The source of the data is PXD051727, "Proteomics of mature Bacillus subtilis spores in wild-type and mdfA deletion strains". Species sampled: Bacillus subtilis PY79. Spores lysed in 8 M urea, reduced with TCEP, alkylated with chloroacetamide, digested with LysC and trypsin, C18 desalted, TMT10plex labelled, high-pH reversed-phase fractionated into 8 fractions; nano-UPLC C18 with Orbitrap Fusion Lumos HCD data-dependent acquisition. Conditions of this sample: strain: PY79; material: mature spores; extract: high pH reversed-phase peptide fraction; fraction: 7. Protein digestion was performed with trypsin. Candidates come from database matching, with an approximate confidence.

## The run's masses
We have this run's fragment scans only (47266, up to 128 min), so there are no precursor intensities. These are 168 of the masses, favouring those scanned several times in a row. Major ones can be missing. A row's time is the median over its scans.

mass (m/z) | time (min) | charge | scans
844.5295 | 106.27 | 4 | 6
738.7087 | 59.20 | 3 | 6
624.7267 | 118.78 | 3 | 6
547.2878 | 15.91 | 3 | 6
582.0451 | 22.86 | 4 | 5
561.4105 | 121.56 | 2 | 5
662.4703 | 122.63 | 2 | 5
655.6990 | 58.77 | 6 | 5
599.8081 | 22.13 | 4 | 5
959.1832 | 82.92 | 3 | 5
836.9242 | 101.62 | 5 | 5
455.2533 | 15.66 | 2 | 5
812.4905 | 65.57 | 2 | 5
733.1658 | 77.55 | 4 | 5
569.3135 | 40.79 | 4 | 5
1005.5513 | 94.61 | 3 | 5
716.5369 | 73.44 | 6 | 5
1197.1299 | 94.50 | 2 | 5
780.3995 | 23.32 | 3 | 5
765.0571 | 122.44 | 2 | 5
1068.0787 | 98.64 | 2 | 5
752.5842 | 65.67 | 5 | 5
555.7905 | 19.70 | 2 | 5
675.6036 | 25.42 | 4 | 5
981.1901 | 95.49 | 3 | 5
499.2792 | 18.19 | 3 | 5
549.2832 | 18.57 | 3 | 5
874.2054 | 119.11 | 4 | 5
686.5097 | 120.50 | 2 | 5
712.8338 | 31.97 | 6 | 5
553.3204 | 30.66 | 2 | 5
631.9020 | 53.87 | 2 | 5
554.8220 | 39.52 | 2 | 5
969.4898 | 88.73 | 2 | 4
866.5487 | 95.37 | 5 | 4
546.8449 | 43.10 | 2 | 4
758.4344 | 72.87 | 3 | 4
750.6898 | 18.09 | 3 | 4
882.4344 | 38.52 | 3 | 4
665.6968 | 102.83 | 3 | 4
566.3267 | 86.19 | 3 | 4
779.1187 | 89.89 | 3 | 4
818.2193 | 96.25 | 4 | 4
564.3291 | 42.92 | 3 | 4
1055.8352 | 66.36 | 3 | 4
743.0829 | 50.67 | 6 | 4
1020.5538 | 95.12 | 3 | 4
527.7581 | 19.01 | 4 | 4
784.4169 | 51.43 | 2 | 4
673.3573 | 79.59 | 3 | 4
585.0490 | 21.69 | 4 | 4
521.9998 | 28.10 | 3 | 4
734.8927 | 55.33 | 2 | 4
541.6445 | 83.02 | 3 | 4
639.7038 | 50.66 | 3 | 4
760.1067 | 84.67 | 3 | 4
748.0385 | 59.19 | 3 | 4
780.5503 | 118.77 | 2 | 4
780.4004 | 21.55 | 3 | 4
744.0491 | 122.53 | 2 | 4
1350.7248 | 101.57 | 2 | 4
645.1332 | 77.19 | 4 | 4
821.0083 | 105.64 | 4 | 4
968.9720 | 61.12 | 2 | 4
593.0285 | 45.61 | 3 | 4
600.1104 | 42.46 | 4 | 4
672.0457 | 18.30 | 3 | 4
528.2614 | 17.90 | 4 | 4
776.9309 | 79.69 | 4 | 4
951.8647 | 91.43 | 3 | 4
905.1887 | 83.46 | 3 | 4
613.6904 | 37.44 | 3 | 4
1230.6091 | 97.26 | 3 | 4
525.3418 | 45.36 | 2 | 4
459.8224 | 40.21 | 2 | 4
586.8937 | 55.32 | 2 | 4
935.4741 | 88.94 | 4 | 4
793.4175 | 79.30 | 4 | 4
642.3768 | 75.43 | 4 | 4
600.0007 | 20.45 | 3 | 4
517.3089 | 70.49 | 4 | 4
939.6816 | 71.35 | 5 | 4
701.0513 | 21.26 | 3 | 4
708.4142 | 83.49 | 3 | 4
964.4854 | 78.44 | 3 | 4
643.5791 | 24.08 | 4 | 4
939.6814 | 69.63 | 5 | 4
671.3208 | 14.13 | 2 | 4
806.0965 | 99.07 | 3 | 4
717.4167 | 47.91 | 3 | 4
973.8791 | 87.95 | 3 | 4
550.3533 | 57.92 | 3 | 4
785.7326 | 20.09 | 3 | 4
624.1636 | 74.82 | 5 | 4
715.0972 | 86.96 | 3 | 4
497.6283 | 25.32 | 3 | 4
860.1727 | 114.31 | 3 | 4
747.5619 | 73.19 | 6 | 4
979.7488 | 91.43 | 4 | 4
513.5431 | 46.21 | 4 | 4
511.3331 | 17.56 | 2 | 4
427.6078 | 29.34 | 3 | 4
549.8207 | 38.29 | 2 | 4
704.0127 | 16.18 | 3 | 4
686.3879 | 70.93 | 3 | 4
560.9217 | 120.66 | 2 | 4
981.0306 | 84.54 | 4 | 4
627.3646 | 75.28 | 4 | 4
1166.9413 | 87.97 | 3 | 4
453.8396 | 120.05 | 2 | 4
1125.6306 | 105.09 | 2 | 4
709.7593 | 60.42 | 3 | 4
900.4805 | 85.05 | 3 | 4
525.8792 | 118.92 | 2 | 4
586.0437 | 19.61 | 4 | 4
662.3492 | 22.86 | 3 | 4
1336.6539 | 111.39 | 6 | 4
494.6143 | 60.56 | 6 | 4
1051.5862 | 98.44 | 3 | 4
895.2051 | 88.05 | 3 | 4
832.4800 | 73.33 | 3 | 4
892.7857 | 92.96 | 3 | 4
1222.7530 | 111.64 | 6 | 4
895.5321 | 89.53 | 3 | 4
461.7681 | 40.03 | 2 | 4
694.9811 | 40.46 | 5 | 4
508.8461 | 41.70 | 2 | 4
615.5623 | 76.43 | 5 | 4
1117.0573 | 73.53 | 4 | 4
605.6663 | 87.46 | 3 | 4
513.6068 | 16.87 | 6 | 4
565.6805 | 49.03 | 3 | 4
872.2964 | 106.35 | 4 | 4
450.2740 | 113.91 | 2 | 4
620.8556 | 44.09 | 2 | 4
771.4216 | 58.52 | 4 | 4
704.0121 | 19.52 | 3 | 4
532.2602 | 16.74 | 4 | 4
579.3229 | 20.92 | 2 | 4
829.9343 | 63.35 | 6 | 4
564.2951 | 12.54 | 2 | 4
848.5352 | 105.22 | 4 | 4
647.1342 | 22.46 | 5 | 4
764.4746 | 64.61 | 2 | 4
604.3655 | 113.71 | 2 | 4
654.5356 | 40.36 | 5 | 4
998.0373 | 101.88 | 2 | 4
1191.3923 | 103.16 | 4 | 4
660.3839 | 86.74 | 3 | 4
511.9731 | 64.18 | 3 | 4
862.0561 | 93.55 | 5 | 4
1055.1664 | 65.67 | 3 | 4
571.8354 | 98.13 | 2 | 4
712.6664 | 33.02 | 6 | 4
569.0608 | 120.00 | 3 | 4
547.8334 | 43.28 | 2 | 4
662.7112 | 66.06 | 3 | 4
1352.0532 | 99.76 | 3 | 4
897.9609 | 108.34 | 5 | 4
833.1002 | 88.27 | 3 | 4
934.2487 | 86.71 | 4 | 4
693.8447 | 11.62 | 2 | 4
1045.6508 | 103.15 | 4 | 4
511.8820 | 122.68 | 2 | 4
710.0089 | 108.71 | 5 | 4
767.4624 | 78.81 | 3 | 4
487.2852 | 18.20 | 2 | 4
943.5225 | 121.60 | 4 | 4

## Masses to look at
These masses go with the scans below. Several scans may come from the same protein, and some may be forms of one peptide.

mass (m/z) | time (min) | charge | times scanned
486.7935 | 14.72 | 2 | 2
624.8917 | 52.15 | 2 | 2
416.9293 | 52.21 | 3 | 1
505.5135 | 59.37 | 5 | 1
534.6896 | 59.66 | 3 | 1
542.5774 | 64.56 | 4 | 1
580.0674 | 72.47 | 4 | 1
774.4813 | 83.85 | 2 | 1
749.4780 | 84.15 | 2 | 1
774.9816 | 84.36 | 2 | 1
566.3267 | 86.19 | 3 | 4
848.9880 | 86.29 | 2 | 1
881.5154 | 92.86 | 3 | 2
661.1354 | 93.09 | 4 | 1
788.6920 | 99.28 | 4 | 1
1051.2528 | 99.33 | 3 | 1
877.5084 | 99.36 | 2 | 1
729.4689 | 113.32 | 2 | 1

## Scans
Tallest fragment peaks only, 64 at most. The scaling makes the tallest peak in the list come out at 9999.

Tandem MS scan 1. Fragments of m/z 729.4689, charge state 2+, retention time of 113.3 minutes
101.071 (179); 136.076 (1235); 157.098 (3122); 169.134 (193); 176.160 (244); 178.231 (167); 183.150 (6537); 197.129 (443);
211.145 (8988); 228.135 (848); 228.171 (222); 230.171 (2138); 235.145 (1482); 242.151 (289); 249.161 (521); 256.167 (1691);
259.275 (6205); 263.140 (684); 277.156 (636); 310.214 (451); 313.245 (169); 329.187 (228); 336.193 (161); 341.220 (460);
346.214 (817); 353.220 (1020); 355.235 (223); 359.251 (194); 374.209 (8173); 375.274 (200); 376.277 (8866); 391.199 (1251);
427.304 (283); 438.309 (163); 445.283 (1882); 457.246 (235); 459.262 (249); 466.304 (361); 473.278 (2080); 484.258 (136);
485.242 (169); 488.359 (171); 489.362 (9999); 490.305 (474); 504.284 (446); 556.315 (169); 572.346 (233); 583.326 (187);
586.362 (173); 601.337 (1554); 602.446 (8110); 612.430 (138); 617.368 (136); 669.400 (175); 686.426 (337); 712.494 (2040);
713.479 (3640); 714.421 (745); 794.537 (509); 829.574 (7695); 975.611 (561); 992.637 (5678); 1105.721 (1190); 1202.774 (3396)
ID: no peptide assigned

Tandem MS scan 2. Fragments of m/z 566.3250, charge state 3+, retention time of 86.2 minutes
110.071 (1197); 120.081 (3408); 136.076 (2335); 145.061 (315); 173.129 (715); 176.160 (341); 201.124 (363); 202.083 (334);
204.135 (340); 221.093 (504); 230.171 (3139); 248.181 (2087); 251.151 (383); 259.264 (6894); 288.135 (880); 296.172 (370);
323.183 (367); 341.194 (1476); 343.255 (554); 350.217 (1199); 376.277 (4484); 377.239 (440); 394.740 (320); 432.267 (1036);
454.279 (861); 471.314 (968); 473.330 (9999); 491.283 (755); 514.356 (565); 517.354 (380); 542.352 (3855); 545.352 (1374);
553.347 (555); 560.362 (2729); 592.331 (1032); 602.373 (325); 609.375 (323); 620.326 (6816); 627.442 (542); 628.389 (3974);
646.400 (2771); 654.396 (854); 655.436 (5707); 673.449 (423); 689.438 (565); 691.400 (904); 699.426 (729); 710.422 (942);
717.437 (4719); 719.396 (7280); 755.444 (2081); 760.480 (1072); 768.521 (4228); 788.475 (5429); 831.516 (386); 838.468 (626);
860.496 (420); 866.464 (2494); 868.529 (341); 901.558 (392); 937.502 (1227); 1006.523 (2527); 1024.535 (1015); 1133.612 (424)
ID: (tmt)-FNEVFASLSPK(tmt)
Match probability: 0.99
Ion assignments:
m/z 120.081: imm F
m/z 173.129: internal SL-28
m/z 201.124: internal SL
m/z 230.171: intact tag
m/z 376.277: y1
m/z 377.239: b1
m/z 473.330: y2
m/z 491.283: b2
m/z 542.352: y3-18
m/z 560.362: y3
m/z 592.331: a3
m/z 620.326: b3
m/z 655.436: y4-18
m/z 673.449: y4
m/z 691.400: a4
m/z 719.396: b4
m/z 760.480: y5
m/z 831.516: y6
m/z 838.468: a5
m/z 866.464: b5
m/z 937.502: b6
m/z 1006.523: b7-18
m/z 1024.535: b7

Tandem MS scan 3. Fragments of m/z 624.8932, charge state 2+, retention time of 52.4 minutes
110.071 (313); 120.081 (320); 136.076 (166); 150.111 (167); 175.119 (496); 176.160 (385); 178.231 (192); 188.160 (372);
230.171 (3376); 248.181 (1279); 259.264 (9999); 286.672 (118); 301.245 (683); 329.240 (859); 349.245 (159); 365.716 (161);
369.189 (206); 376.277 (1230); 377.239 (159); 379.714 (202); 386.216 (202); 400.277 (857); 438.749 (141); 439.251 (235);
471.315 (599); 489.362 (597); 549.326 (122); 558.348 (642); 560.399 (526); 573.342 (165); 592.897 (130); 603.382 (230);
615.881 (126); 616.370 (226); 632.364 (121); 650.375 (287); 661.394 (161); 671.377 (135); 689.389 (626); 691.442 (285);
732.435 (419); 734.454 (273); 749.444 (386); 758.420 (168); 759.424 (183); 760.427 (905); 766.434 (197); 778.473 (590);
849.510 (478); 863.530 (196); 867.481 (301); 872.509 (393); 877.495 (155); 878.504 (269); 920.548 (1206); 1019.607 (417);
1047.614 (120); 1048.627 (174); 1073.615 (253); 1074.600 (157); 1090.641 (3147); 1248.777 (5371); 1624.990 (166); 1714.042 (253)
ID: (tmt)-VAASMALK(tmt)
Match probability: 0.99
Ion assignments:
m/z 230.171: intact tag
m/z 301.245: a1
m/z 329.240: b1
m/z 376.277: y1
m/z 400.277: b2
m/z 471.315: b3
m/z 489.362: y2
m/z 558.348: b4
m/z 560.399: y3
m/z 661.394: a5
m/z 671.377: b5-18
m/z 689.389: b5
m/z 691.442: y4
m/z 732.435: a6
m/z 760.427: b6
m/z 778.473: y5
m/z 849.510: y6
m/z 920.548: y7
m/z 1248.777: parent

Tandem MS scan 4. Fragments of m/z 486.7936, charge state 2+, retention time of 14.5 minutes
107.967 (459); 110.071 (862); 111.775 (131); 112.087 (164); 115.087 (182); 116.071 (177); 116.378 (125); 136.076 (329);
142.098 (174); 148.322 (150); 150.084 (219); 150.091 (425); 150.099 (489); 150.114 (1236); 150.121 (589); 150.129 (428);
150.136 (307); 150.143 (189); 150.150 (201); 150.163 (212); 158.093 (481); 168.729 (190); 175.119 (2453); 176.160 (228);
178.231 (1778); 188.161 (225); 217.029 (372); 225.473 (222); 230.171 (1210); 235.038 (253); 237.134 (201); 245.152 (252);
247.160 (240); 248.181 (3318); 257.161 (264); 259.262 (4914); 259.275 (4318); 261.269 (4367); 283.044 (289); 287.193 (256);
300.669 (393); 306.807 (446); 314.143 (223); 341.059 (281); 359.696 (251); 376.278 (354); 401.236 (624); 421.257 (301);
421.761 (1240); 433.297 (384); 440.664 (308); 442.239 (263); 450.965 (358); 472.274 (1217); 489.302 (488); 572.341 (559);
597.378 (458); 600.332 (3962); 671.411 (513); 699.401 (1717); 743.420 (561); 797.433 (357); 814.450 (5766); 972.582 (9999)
ID: (tmt)-GNAQVVR
Match probability: 0.80
Ion assignments:
m/z 112.087: imm R-17
m/z 158.093: y1-17
m/z 175.119: y1
m/z 230.171: intact tag
m/z 257.161: y2-17
m/z 287.193: b1
m/z 401.236: b2
m/z 472.274: b3
m/z 572.341: a4
m/z 600.332: b4
m/z 671.411: a5
m/z 699.401: b5
m/z 972.582: parent

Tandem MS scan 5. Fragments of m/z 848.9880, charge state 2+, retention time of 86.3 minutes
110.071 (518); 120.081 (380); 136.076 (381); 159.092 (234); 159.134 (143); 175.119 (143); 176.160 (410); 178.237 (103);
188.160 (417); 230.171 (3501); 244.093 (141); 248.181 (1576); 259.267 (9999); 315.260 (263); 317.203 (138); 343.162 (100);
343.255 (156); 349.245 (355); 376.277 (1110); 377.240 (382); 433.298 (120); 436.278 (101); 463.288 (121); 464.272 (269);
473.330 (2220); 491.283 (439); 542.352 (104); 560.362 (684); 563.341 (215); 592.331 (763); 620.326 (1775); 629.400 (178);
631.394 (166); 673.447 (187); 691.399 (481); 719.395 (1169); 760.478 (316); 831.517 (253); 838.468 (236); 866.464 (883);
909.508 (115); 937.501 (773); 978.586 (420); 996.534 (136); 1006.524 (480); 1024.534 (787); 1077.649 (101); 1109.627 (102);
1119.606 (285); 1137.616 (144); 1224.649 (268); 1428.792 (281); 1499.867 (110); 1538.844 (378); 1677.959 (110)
Same neutral mass as scan 2, in a different charge state and at about the same time. The peaks in common include scan 2's b6, b7, y1, y2, y3, y4, y5 and y6.
ID: (tmt)-FNEVFASLSPK(tmt)
Match probability: 0.99
Ion assignments:
m/z 120.081: imm F
m/z 230.171: intact tag
m/z 244.093: internal NE
m/z 343.162: internal NEV
m/z 349.245: a1
m/z 376.277: y1
m/z 377.240: b1
m/z 463.288: a2
m/z 473.330: y2
m/z 491.283: b2
m/z 542.352: y3-18
m/z 560.362: y3
m/z 592.331: a3
m/z 620.326: b3
m/z 673.447: y4
m/z 691.399: a4
m/z 719.395: b4
m/z 760.478: y5
m/z 831.517: y6
m/z 838.468: a5
m/z 866.464: b5
m/z 909.508: a6
m/z 937.501: b6
m/z 978.586: y7
m/z 996.534: a7
m/z 1006.524: b7-18
m/z 1024.534: b7
m/z 1077.649: y8
m/z 1109.627: a8
m/z 1119.606: b8-18
m/z 1137.616: b8
m/z 1224.649: b9

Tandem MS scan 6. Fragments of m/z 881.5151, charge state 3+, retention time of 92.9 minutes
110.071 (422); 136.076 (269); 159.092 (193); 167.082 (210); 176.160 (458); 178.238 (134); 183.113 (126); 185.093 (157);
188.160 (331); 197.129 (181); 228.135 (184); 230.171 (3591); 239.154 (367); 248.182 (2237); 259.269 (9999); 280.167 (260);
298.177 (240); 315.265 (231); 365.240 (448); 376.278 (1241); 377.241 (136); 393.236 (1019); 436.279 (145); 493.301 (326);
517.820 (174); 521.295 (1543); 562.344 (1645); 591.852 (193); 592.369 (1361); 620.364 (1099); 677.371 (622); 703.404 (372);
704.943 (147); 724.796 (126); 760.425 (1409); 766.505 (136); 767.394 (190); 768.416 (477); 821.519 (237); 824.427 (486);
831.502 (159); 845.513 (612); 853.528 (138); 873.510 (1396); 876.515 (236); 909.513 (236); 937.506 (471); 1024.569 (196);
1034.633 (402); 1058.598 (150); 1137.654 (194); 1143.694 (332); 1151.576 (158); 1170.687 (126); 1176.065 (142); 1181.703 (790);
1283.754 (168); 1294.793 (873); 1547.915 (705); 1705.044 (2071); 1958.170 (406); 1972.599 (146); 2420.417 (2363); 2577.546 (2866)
ID: (tmt)-YQVM(ox)GIPSLLIFK(tmt)N(deam)GEK(tmt) via the M+1 peak
Match probability: 0.90
Ion assignments:
m/z 136.076: imm Y
m/z 230.171: intact tag
m/z 280.167: internal IPS-18
m/z 298.177: internal IPS
m/z 365.240: a1
m/z 376.278: y1
m/z 393.236: b1
m/z 493.301: a2
m/z 517.820: y5(2+)
m/z 521.295: b2
m/z 562.344: y3
m/z 592.369: a3
m/z 620.364: b3
m/z 677.371: y4
m/z 703.404: b4-64
m/z 760.425: b5-64
m/z 767.394: b4
m/z 824.427: b5
m/z 873.510: b6-64
m/z 909.513: a6
m/z 937.506: b6
m/z 1034.633: y5
m/z 1170.687: b9-64
m/z 1181.703: y6
m/z 1294.793: y7
m/z 1705.044: y11

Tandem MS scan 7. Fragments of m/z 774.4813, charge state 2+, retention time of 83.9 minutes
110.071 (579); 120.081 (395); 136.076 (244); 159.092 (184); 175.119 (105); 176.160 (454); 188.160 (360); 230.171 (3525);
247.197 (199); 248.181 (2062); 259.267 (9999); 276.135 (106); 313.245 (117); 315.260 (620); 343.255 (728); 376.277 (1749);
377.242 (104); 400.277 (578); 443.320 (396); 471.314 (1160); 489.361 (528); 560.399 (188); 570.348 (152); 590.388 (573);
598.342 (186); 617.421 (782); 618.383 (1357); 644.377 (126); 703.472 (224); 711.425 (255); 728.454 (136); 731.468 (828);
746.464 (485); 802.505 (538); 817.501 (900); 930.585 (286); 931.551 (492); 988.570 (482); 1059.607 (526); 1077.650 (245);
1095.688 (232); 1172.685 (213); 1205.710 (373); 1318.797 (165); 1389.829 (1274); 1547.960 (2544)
ID: (tmt)-LGAFIAEGALK(tmt)
Match probability: 0.99
Ion assignments:
m/z 120.081: imm F
m/z 230.171: intact tag
m/z 276.135: internal GAF
m/z 315.260: a1
m/z 343.255: b1
m/z 376.277: y1
m/z 400.277: b2
m/z 443.320: a3
m/z 471.314: b3
m/z 489.361: y2
m/z 560.399: y3
m/z 590.388: a4
m/z 617.421: y4
m/z 618.383: b4
m/z 703.472: a5
m/z 728.454: y5-18
m/z 731.468: b5
m/z 746.464: y5
m/z 802.505: b6
m/z 817.501: y6
m/z 930.585: y7
m/z 931.551: b7
m/z 988.570: b8
m/z 1059.607: b9
m/z 1077.650: y8
m/z 1172.685: b10
m/z 1205.710: y10
m/z 1547.960: parent

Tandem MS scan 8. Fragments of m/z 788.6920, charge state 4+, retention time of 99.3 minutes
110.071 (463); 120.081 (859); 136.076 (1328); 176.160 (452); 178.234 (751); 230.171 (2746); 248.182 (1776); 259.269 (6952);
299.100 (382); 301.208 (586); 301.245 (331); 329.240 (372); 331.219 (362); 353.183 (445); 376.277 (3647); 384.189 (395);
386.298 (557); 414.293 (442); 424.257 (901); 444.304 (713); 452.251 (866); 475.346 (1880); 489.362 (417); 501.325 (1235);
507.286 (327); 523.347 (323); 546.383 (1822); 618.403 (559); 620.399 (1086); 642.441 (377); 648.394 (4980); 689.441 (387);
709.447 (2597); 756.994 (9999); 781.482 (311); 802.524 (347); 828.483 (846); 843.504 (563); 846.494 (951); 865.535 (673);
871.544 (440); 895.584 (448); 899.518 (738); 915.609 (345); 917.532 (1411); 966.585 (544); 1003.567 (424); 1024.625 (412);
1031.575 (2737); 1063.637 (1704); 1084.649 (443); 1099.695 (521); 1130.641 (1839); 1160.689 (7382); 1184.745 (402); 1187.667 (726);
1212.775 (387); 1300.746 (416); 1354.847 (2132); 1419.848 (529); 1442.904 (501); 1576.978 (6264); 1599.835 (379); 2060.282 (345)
ID: (tmt)-TIGFPTANVGLN(deam)NSYIVPPTGVYAVK(tmt)
Match probability: 0.45
Runners-up: (tmt)-TIGFPTANVGLNN(deam)SYIVPPTGVYAVK(tmt), 0.35; (tmt)-TIGFPTANVGLNNSYIVPPTGVYAVK(tmt) via the M+1 peak, 0.10
Ion assignments (best match):
m/z 120.081: imm F
m/z 136.076: imm Y
m/z 230.171: intact tag
m/z 331.219: b1
m/z 353.183: internal PPTG
m/z 376.277: y1
m/z 384.189: internal PTAN
m/z 444.304: b2
m/z 452.251: internal PPTGV
m/z 475.346: y2
m/z 501.325: b3
m/z 546.383: y3
m/z 620.399: a4
m/z 648.394: b4
m/z 709.447: y4
m/z 828.483: b6-18
m/z 846.494: b6
m/z 865.535: y6
m/z 899.518: b7-18
m/z 917.532: b7
m/z 966.585: y7
m/z 1031.575: b8
m/z 1063.637: y8
m/z 1130.641: b9
m/z 1160.689: y9
m/z 1187.667: b10
m/z 1300.746: b11
m/z 1599.835: b14-17

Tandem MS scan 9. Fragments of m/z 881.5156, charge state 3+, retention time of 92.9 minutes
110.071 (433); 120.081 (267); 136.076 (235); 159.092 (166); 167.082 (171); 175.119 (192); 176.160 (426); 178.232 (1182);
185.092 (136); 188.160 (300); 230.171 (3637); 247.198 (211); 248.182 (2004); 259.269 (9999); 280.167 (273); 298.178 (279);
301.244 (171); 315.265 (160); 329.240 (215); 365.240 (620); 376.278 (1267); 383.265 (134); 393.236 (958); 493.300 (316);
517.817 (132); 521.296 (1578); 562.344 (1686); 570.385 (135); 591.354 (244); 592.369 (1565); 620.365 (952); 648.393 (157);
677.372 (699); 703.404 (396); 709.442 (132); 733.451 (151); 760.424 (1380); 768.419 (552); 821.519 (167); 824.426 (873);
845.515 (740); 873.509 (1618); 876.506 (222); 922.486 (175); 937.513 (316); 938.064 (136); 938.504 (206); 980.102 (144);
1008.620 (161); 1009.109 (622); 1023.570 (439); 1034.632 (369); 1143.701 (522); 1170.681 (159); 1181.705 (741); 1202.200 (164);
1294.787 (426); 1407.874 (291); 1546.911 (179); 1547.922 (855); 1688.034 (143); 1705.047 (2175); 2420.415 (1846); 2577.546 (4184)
ID: (tmt)-YQVM(ox)GIPSLLIFK(tmt)N(deam)GEK(tmt) via the M+1 peak
Match probability: 0.70
Ion assignments:
m/z 120.081: imm F
m/z 136.076: imm Y
m/z 230.171: intact tag
m/z 280.167: internal IPS-18
m/z 298.178: internal IPS
m/z 365.240: a1
m/z 376.278: y1
m/z 393.236: b1
m/z 493.300: a2
m/z 517.817: y5(2+)
m/z 521.296: b2
m/z 562.344: y3
m/z 591.354: y6(2+)
m/z 592.369: a3
m/z 620.365: b3
m/z 677.372: y4
m/z 703.404: b4-64
m/z 733.451: internal IFK(tmt)N(deam)
m/z 760.424: b5-64
m/z 824.426: b5
m/z 873.509: b6-64
m/z 937.513: b6
m/z 1034.632: y5
m/z 1170.681: b9-64
m/z 1181.705: y6
m/z 1294.787: y7
m/z 1407.874: y8
m/z 1688.034: y11-17
m/z 1705.047: y11

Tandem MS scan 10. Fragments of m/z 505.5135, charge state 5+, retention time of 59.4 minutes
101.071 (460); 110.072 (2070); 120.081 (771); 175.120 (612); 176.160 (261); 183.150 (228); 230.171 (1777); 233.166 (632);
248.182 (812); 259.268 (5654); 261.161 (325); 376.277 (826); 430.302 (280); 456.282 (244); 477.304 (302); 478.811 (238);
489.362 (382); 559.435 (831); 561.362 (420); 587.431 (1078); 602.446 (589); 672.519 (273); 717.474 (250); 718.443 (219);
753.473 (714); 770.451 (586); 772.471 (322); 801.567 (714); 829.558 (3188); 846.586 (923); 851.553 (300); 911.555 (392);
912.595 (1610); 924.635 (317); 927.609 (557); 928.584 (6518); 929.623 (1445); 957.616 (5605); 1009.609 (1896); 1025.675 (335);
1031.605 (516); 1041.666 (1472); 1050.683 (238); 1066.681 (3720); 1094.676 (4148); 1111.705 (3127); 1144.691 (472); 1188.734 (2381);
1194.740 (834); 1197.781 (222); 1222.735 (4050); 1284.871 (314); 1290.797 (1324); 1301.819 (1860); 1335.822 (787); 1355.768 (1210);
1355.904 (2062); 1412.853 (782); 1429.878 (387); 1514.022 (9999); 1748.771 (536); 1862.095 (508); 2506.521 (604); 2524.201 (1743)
ID: (tmt)-K(tmt)LEQHQLFIPLK(tmt)GER
Match probability: 0.99
Ion assignments:
m/z 101.071: imm Q
m/z 110.072: imm H
m/z 120.081: imm F
m/z 175.120: y1
m/z 230.171: intact tag
m/z 233.166: internal LF-28
m/z 261.161: internal LF
m/z 456.282: y6-17(2+)
m/z 559.435: a1
m/z 587.431: b1
m/z 672.519: a2
m/z 718.443: y4
m/z 801.567: a3
m/z 829.558: b3
m/z 911.555: y6-17
m/z 928.584: y6
m/z 929.623: a4
m/z 957.616: b4
m/z 1041.666: y7
m/z 1066.681: a5
m/z 1094.676: b5
m/z 1188.734: y8
m/z 1194.740: a6
m/z 1222.735: b6
m/z 1301.819: y9
m/z 1335.822: b7
m/z 1412.853: y10-17
m/z 1429.878: y10
Likely interfering peptide: (tmt)-K(tmt)PLDIIK(tmt) (3+, m/z 505.35): y1 376.277, y2 489.362, y3 602.446, y4 717.474, b4 912.595, y6 927.609, b5 1025.675

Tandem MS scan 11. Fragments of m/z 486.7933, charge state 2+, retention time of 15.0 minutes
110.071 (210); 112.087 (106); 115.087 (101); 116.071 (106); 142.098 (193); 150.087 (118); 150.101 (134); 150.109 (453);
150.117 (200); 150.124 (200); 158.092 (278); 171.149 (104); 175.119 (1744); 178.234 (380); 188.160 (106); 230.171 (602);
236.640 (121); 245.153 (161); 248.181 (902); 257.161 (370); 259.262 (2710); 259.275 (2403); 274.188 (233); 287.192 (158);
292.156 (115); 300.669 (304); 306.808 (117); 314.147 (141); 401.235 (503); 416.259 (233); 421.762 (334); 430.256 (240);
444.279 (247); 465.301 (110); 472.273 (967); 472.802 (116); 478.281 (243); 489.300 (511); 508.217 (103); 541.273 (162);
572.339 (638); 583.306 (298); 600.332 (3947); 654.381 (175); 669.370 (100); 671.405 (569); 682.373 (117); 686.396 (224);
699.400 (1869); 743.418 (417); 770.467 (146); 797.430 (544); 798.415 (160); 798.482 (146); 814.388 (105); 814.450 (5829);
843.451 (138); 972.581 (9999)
ID: (tmt)-GNAQVVR
Match probability: 0.90
Ion assignments:
m/z 112.087: imm R-17
m/z 158.092: y1-17
m/z 175.119: y1
m/z 230.171: intact tag
m/z 257.161: y2-17
m/z 274.188: y2
m/z 287.192: b1
m/z 314.147: internal NAQ
m/z 401.235: b2
m/z 444.279: a3
m/z 472.273: b3
m/z 478.281: parent-17(2+)
m/z 572.339: a4
m/z 583.306: b4-17
m/z 600.332: b4
m/z 669.370: y6-17
m/z 671.405: a5
m/z 682.373: b5-17
m/z 686.396: y6
m/z 699.400: b5
m/z 972.581: parent

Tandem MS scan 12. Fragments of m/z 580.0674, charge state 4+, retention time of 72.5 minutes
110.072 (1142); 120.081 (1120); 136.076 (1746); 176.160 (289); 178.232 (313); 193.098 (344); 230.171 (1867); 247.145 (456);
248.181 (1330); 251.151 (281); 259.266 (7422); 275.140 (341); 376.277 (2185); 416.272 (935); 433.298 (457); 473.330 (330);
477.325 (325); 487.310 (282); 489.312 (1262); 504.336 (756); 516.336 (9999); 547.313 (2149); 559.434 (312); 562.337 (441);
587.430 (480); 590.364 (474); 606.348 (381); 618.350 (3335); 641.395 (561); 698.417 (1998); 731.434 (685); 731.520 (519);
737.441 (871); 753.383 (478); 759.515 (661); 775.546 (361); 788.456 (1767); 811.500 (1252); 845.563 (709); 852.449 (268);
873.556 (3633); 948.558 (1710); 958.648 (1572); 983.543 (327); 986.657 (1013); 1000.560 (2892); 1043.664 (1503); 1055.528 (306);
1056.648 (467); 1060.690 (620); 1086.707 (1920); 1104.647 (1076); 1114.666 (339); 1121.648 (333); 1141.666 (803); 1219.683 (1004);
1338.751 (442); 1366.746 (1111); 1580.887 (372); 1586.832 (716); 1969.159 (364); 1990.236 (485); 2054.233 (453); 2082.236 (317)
ID: (tmt)-SVMALGYFDGVHLGHQK(tmt)
Match probability: 0.99
Ion assignments:
m/z 110.072: imm H
m/z 120.081: imm F
m/z 136.076: imm Y
m/z 230.171: intact tag
m/z 376.277: y1
m/z 416.272: b2
m/z 487.310: y2-17
m/z 504.336: y2
m/z 547.313: b3
m/z 618.350: b4
m/z 641.395: y3
m/z 698.417: y4
m/z 731.434: b5
m/z 788.456: b6
m/z 811.500: y5
m/z 948.558: y6
m/z 1104.647: y8
m/z 1219.683: y9
m/z 1366.746: y10
m/z 1586.832: y12

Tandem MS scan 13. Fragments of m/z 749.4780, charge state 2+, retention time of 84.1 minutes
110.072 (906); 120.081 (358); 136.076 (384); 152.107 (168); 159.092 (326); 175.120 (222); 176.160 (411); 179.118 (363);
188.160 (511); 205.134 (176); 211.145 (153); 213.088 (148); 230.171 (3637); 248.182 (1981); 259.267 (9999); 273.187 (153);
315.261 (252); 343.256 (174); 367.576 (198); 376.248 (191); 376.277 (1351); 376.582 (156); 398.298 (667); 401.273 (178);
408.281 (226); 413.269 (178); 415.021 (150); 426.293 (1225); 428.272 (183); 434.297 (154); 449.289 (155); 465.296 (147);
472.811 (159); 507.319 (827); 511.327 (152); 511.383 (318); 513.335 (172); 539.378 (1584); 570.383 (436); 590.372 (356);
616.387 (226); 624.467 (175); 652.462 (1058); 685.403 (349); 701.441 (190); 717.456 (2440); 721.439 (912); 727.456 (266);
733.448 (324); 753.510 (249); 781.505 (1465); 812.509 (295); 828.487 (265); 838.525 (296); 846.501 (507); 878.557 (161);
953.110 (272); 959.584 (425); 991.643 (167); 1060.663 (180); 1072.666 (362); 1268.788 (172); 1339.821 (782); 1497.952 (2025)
ID: (tmt)-PVLLEPIMK(tmt)
Match probability: 0.99
Ion assignments:
m/z 230.171: intact tag
m/z 376.277: y1
m/z 398.298: a2
m/z 408.281: b2-18
m/z 426.293: b2
m/z 507.319: y2
m/z 511.383: a3
m/z 539.378: b3
m/z 624.467: a4
m/z 652.462: b4
m/z 717.456: y4
m/z 753.510: a5
m/z 781.505: b5
m/z 828.487: y5-18
m/z 846.501: y5
m/z 878.557: b6
m/z 959.584: y6
m/z 991.643: b7
m/z 1072.666: y7
m/z 1497.952: parent

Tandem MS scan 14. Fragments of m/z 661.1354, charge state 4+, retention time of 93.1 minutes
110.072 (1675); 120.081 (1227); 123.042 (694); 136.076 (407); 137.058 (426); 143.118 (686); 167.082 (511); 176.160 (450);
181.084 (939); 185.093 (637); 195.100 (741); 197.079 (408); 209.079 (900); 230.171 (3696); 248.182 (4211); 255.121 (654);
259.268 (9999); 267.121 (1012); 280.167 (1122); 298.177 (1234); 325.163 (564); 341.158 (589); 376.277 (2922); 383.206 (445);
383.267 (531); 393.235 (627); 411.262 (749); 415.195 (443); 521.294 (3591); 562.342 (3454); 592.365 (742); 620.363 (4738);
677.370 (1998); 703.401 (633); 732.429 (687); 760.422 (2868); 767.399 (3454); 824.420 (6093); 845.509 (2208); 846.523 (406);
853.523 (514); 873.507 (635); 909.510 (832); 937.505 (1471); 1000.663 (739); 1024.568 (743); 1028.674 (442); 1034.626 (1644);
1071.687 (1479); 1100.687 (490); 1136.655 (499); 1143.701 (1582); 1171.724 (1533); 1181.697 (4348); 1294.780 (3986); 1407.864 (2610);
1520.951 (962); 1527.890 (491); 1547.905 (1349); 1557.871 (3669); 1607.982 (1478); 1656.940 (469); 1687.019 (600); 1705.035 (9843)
ID: (tmt)-YQVM(ox)GIPSLLIFK(tmt)N(deam)GEK(tmt)
Match probability: 0.99
Ion assignments:
m/z 120.081: imm F
m/z 136.076: imm Y
m/z 167.082: internal PS-18
m/z 185.093: internal PS
m/z 230.171: intact tag
m/z 280.167: internal IPS-18
m/z 298.177: internal IPS
m/z 376.277: y1
m/z 393.235: b1
m/z 411.262: internal IPSL
m/z 521.294: b2
m/z 562.342: y3
m/z 592.365: a3
m/z 620.363: b3
m/z 677.370: y4
m/z 703.401: b4-64
m/z 760.422: b5-64
m/z 767.399: b4
m/z 824.420: b5
m/z 873.507: b6-64
m/z 909.510: a6
m/z 937.505: b6
m/z 1034.626: y5
m/z 1181.697: y6
m/z 1294.780: y7
m/z 1407.864: y8
m/z 1520.951: y9
m/z 1607.982: y10
m/z 1687.019: y11-18
m/z 1705.035: y11

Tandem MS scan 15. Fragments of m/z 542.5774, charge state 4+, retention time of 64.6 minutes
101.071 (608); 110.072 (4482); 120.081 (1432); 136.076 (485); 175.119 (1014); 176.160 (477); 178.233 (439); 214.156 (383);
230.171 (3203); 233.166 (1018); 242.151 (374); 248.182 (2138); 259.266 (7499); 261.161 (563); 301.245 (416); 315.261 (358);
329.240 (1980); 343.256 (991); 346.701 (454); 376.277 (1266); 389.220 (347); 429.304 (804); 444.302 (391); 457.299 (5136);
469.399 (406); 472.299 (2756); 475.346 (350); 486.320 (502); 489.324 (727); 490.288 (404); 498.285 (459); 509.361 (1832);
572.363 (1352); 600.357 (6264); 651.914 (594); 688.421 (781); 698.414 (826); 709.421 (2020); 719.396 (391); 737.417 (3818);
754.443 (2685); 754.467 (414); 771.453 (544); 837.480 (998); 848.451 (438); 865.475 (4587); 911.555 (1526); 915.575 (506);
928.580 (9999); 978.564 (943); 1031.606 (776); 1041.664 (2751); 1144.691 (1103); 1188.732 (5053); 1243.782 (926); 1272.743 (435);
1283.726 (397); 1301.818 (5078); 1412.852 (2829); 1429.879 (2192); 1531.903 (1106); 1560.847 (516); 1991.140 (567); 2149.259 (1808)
ID: (tmt)-LEQHQLFIPLK(tmt)GER via the M+1 peak
Match probability: 0.99
Ion assignments:
m/z 101.071: imm Q
m/z 110.072: imm H
m/z 120.081: imm F
m/z 175.119: y1
m/z 214.156: internal QL-28
m/z 230.171: intact tag
m/z 233.166: internal LF-28
m/z 242.151: internal QL
m/z 261.161: internal LF
m/z 315.261: a1
m/z 343.256: b1
m/z 389.220: internal QLF
m/z 444.302: a2
m/z 472.299: b2
m/z 572.363: a3
m/z 600.357: b3
m/z 709.421: a4
m/z 737.417: b4
m/z 754.467: internal PLK(tmt)GE
m/z 837.480: a5
m/z 848.451: b5-17
m/z 865.475: b5
m/z 911.555: y6-17
m/z 928.580: y6
m/z 978.564: b6
m/z 1041.664: y7
m/z 1188.732: y8
m/z 1301.818: y9
m/z 1412.852: y10-17
m/z 1429.879: y10

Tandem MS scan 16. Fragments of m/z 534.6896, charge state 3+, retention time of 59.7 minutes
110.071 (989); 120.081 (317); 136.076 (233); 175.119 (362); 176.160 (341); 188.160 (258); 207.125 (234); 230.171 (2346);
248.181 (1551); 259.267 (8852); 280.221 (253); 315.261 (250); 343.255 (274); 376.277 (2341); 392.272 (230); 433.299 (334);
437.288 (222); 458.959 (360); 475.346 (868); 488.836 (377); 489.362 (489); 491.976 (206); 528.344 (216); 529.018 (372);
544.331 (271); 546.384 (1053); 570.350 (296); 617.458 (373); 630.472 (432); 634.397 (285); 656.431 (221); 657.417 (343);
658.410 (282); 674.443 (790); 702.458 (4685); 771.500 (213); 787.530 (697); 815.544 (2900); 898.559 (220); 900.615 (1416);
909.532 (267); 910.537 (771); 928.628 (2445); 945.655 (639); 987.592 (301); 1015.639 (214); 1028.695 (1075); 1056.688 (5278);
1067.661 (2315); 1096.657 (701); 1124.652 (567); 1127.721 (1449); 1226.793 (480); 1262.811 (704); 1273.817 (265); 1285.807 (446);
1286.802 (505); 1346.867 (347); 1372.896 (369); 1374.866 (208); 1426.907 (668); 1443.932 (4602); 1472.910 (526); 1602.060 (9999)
ID: (tmt)-K(tmt)DLLQAVK(tmt)
Match probability: 0.99
Ion assignments:
m/z 230.171: intact tag
m/z 376.277: y1
m/z 475.346: y2
m/z 529.018: parent-17(3+)
m/z 546.384: y3
m/z 656.431: y4-18
m/z 657.417: y4-17
m/z 674.443: y4
m/z 702.458: b2
m/z 787.530: y5
m/z 815.544: b3
m/z 900.615: y6
m/z 928.628: b4
m/z 1015.639: y7
m/z 1028.695: a5
m/z 1056.688: b5
m/z 1127.721: b6
m/z 1226.793: b7
m/z 1602.060: parent

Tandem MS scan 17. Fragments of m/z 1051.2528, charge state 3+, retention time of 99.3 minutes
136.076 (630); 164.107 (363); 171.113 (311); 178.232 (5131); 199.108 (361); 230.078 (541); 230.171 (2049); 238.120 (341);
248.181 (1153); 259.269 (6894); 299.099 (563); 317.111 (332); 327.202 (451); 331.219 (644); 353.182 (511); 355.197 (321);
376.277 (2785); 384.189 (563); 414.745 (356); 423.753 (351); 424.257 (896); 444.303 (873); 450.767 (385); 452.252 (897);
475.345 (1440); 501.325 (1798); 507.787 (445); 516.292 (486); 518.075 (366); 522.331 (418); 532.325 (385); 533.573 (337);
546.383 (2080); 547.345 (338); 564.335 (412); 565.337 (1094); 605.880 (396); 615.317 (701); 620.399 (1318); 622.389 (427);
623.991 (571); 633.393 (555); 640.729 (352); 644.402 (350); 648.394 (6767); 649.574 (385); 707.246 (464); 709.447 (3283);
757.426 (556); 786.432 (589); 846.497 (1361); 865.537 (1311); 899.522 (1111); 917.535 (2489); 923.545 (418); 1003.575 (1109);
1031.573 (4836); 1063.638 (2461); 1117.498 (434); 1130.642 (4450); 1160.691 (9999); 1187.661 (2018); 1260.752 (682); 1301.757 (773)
ID: (tmt)-TIGFPTANVGLNN(deam)SYIVPPTGVYAVK(tmt)
Match probability: 0.40
Runners-up: (tmt)-TIGFPTANVGLN(deam)NSYIVPPTGVYAVK(tmt), 0.40; (tmt)-TIGFPTANVGLNNSYIVPPTGVYAVK(tmt) via the M+1 peak, 0.05
Ion assignments (best match):
m/z 136.076: imm Y
m/z 171.113: internal IG
m/z 199.108: internal PT
m/z 230.078: internal NN(deam)
m/z 230.171: intact tag
m/z 299.099: internal NN(deam)S-18
m/z 317.111: internal NN(deam)S
m/z 331.219: b1
m/z 353.182: internal PPTG
m/z 355.197: internal PTGV
m/z 376.277: y1
m/z 384.189: internal PTAN
m/z 444.303: b2
m/z 452.252: internal PPTGV
m/z 475.345: y2
m/z 501.325: b3
m/z 532.325: y8(2+)
m/z 546.383: y3
m/z 615.317: internal PPTGVY
m/z 620.399: a4
m/z 648.394: b4
m/z 709.447: y4
m/z 846.497: b6
m/z 865.537: y6
m/z 899.522: b7-18
m/z 917.535: b7
m/z 1003.575: a8
m/z 1031.573: b8
m/z 1063.638: y8
m/z 1130.642: b9
m/z 1160.691: y9
m/z 1187.661: b10

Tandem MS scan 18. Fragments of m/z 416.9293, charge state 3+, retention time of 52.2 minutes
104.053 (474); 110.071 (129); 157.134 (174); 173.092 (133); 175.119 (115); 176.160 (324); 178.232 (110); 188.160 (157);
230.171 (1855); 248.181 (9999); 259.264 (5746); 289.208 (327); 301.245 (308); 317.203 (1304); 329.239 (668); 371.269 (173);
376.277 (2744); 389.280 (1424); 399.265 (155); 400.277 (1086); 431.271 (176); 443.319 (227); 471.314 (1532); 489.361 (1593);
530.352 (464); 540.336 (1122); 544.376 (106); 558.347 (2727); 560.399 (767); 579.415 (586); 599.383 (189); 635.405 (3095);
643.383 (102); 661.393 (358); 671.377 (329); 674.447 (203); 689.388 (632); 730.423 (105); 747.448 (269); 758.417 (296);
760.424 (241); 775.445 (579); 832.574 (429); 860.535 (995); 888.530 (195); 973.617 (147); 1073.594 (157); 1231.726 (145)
Same neutral mass as scan 3, at another charge and at about the same time. The peaks in common include scan 3's b2, b3, b4, b5, b6, y1, y2 and y3.
ID: (tmt)-VAASMALK(tmt)
Match probability: 0.99
Ion assignments:
m/z 104.053: imm M
m/z 230.171: intact tag
m/z 301.245: a1
m/z 329.239: b1
m/z 376.277: y1
m/z 400.277: b2
m/z 443.319: a3
m/z 471.314: b3
m/z 489.361: y2
m/z 530.352: a4
m/z 540.336: b4-18
m/z 558.347: b4
m/z 560.399: y3
m/z 661.393: a5
m/z 671.377: b5-18
m/z 689.388: b5
m/z 760.424: b6

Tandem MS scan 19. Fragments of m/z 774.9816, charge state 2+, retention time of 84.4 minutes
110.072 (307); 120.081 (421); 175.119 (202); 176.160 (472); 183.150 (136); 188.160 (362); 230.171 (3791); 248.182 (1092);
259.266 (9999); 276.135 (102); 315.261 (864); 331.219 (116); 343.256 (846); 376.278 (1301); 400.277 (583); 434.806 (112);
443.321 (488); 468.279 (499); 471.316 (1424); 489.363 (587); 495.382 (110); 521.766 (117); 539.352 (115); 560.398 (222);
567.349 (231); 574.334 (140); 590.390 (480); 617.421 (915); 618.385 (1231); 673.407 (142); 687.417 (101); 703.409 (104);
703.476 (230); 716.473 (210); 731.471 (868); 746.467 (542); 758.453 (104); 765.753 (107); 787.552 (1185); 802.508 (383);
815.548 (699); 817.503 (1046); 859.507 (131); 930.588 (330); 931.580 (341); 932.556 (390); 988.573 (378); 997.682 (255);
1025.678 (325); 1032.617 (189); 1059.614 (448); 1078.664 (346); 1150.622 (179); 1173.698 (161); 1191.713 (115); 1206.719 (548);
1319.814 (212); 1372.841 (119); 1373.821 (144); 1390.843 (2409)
ID: (tmt)-LGAFIAEGALK(tmt) via the M+1 peak
Match probability: 0.99
Ion assignments:
m/z 120.081: imm F
m/z 230.171: intact tag
m/z 276.135: internal GAF
m/z 315.261: a1
m/z 343.256: b1
m/z 376.278: y1
m/z 400.277: b2
m/z 443.321: a3
m/z 471.316: b3
m/z 489.363: y2
m/z 560.398: y3
m/z 590.390: a4
m/z 617.421: y4
m/z 618.385: b4
m/z 703.476: a5
m/z 731.471: b5
m/z 746.467: y5
m/z 802.508: b6
m/z 817.503: y6
m/z 930.588: y7
m/z 988.573: b8
m/z 1059.614: b9

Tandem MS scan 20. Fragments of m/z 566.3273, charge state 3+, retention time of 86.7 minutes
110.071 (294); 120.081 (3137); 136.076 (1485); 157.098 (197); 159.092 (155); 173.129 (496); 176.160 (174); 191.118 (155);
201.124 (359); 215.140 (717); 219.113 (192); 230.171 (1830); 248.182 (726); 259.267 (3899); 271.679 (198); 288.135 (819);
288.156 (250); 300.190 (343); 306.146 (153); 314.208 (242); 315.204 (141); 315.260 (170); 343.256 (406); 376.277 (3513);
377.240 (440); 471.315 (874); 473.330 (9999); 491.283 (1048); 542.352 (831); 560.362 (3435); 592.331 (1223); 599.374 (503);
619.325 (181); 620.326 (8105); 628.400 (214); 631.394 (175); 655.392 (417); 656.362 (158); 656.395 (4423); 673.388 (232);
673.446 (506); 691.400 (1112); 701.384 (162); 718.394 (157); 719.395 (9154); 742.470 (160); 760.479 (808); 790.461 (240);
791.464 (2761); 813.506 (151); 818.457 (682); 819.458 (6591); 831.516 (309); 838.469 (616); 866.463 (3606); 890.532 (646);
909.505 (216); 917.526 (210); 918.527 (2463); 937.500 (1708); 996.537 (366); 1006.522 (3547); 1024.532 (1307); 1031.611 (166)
Same neutral mass as scan 5, at another charge and at about the same time. The peaks in common include scan 5's b6, b7, y1, y2, y3, y4, y5 and y6.
ID: (tmt)-FNEVFASLSPK(tmt)
Match probability: 0.99
Ion assignments:
m/z 120.081: imm F
m/z 173.129: internal SL-28
m/z 191.118: internal FA-28
m/z 201.124: internal SL
m/z 219.113: internal FA
m/z 230.171: intact tag
m/z 271.679: y3-18(2+)
m/z 288.135: internal FAS-18
m/z 288.156: internal SLS
m/z 306.146: internal FAS
m/z 376.277: y1
m/z 377.240: b1
m/z 473.330: y2
m/z 491.283: b2
m/z 542.352: y3-18
m/z 560.362: y3
m/z 592.331: a3
m/z 620.326: b3
m/z 673.446: y4
m/z 691.400: a4
m/z 701.384: b4-18
m/z 719.395: b4
m/z 742.470: y5-18
m/z 760.479: y5
m/z 813.506: y6-18
m/z 831.516: y6
m/z 838.469: a5
m/z 866.463: b5
m/z 909.505: a6
m/z 937.500: b6
m/z 996.537: a7
m/z 1006.522: b7-18
m/z 1024.532: b7

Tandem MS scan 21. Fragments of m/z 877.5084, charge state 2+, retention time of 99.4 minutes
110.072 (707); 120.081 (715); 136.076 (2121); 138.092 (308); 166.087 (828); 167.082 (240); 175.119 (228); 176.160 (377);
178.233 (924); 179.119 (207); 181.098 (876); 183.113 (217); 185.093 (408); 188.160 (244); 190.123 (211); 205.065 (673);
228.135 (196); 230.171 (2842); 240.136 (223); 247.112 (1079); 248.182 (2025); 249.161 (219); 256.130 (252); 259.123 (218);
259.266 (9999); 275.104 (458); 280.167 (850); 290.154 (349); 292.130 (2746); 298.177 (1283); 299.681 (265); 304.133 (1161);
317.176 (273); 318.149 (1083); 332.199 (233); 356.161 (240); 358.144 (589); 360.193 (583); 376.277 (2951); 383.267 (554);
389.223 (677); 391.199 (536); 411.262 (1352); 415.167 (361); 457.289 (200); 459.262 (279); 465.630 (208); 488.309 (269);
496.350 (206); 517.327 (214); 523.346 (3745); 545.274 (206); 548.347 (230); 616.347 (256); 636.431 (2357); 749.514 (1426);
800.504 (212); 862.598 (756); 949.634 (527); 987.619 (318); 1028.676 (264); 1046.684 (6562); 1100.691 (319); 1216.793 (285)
ID: YQVM(ox)GIPSLLIFK(tmt)
Match probability: 0.99
Ion assignments:
m/z 120.081: imm F
m/z 136.076: imm Y
m/z 167.082: internal PS-18
m/z 185.093: internal PS
m/z 205.065: internal M(ox)G
m/z 228.135: internal QV
m/z 230.171: intact tag
m/z 247.112: internal VM(ox)
m/z 275.104: b2-17
m/z 280.167: internal IPS-18
m/z 292.130: b2
m/z 298.177: internal IPS
m/z 304.133: internal VM(ox)G
m/z 318.149: internal M(ox)GI
m/z 376.277: y1
m/z 391.199: b3
m/z 411.262: internal IPSL
m/z 523.346: y2
m/z 636.431: y3
m/z 749.514: y4
m/z 862.598: y5
m/z 949.634: y6
m/z 1028.676: y7-18
m/z 1046.684: y7
m/z 1216.793: y9

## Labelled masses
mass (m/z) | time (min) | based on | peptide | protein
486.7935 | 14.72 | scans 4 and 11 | (tmt)-GNAQVVR | fusA
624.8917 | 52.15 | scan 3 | (tmt)-VAASMALK(tmt) | fusA
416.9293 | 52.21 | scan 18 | (tmt)-VAASMALK(tmt) | fusA
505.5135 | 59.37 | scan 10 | (tmt)-K(tmt)LEQHQLFIPLK(tmt)GER | murF
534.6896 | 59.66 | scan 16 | (tmt)-K(tmt)DLLQAVK(tmt) | murF
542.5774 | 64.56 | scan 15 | (tmt)-LEQHQLFIPLK(tmt)GER via the M+1 peak | murF
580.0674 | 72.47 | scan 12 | (tmt)-SVMALGYFDGVHLGHQK(tmt) | ribC
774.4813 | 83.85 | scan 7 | (tmt)-LGAFIAEGALK(tmt) | murF
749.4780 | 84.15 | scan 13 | (tmt)-PVLLEPIMK(tmt) | fusA
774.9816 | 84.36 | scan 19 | (tmt)-LGAFIAEGALK(tmt) via the M+1 peak | murF
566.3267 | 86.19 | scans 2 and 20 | (tmt)-FNEVFASLSPK(tmt) | ribC
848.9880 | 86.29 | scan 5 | (tmt)-FNEVFASLSPK(tmt) | ribC
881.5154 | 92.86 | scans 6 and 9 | (tmt)-YQVM(ox)GIPSLLIFK(tmt)N(deam)GEK(tmt) via the M+1 peak | ydbP
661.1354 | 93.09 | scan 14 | (tmt)-YQVM(ox)GIPSLLIFK(tmt)N(deam)GEK(tmt) | ydbP
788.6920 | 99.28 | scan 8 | (tmt)-TIGFPTANVGLN(deam)NSYIVPPTGVYAVK(tmt) (uncertain) | ribC
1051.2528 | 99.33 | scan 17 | (tmt)-TIGFPTANVGLNN(deam)SYIVPPTGVYAVK(tmt) (uncertain) | ribC
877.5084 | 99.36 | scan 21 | YQVM(ox)GIPSLLIFK(tmt) | ydbP
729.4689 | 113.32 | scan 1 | not assigned | -

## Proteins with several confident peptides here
- Scans 2, 5, 8, 12, 17 and 20: 3 peptides of Bifunctional riboflavin kinase/FMN adenylyltransferase (ribC, P54575). These scans cover residues 20-36, 98-108 and 205-230 of its 316 residues.
- Scans 3, 11, 13 and 18: 3 peptides of Elongation factor G (fusA, P80868). These scans cover residues 582-589, 597-605 and 636-642 of its 692 residues. Scan 4 may belong here too.
- Scans 6, 14 and 21: 2 peptides of Thioredoxin-like protein YdbP (ydbP, P96611). These scans cover residues 66-82 of its 106 residues. Scan 9 may belong here too.
- Scans 7, 10, 15, 16 and 19: 4 peptides of UDP-N-acetylmuramoyl-tripeptide--D-alanyl-D-alanine ligase (murF, P96613). These scans cover residues 36-50, 394-404 and 418-425 of its 457 residues.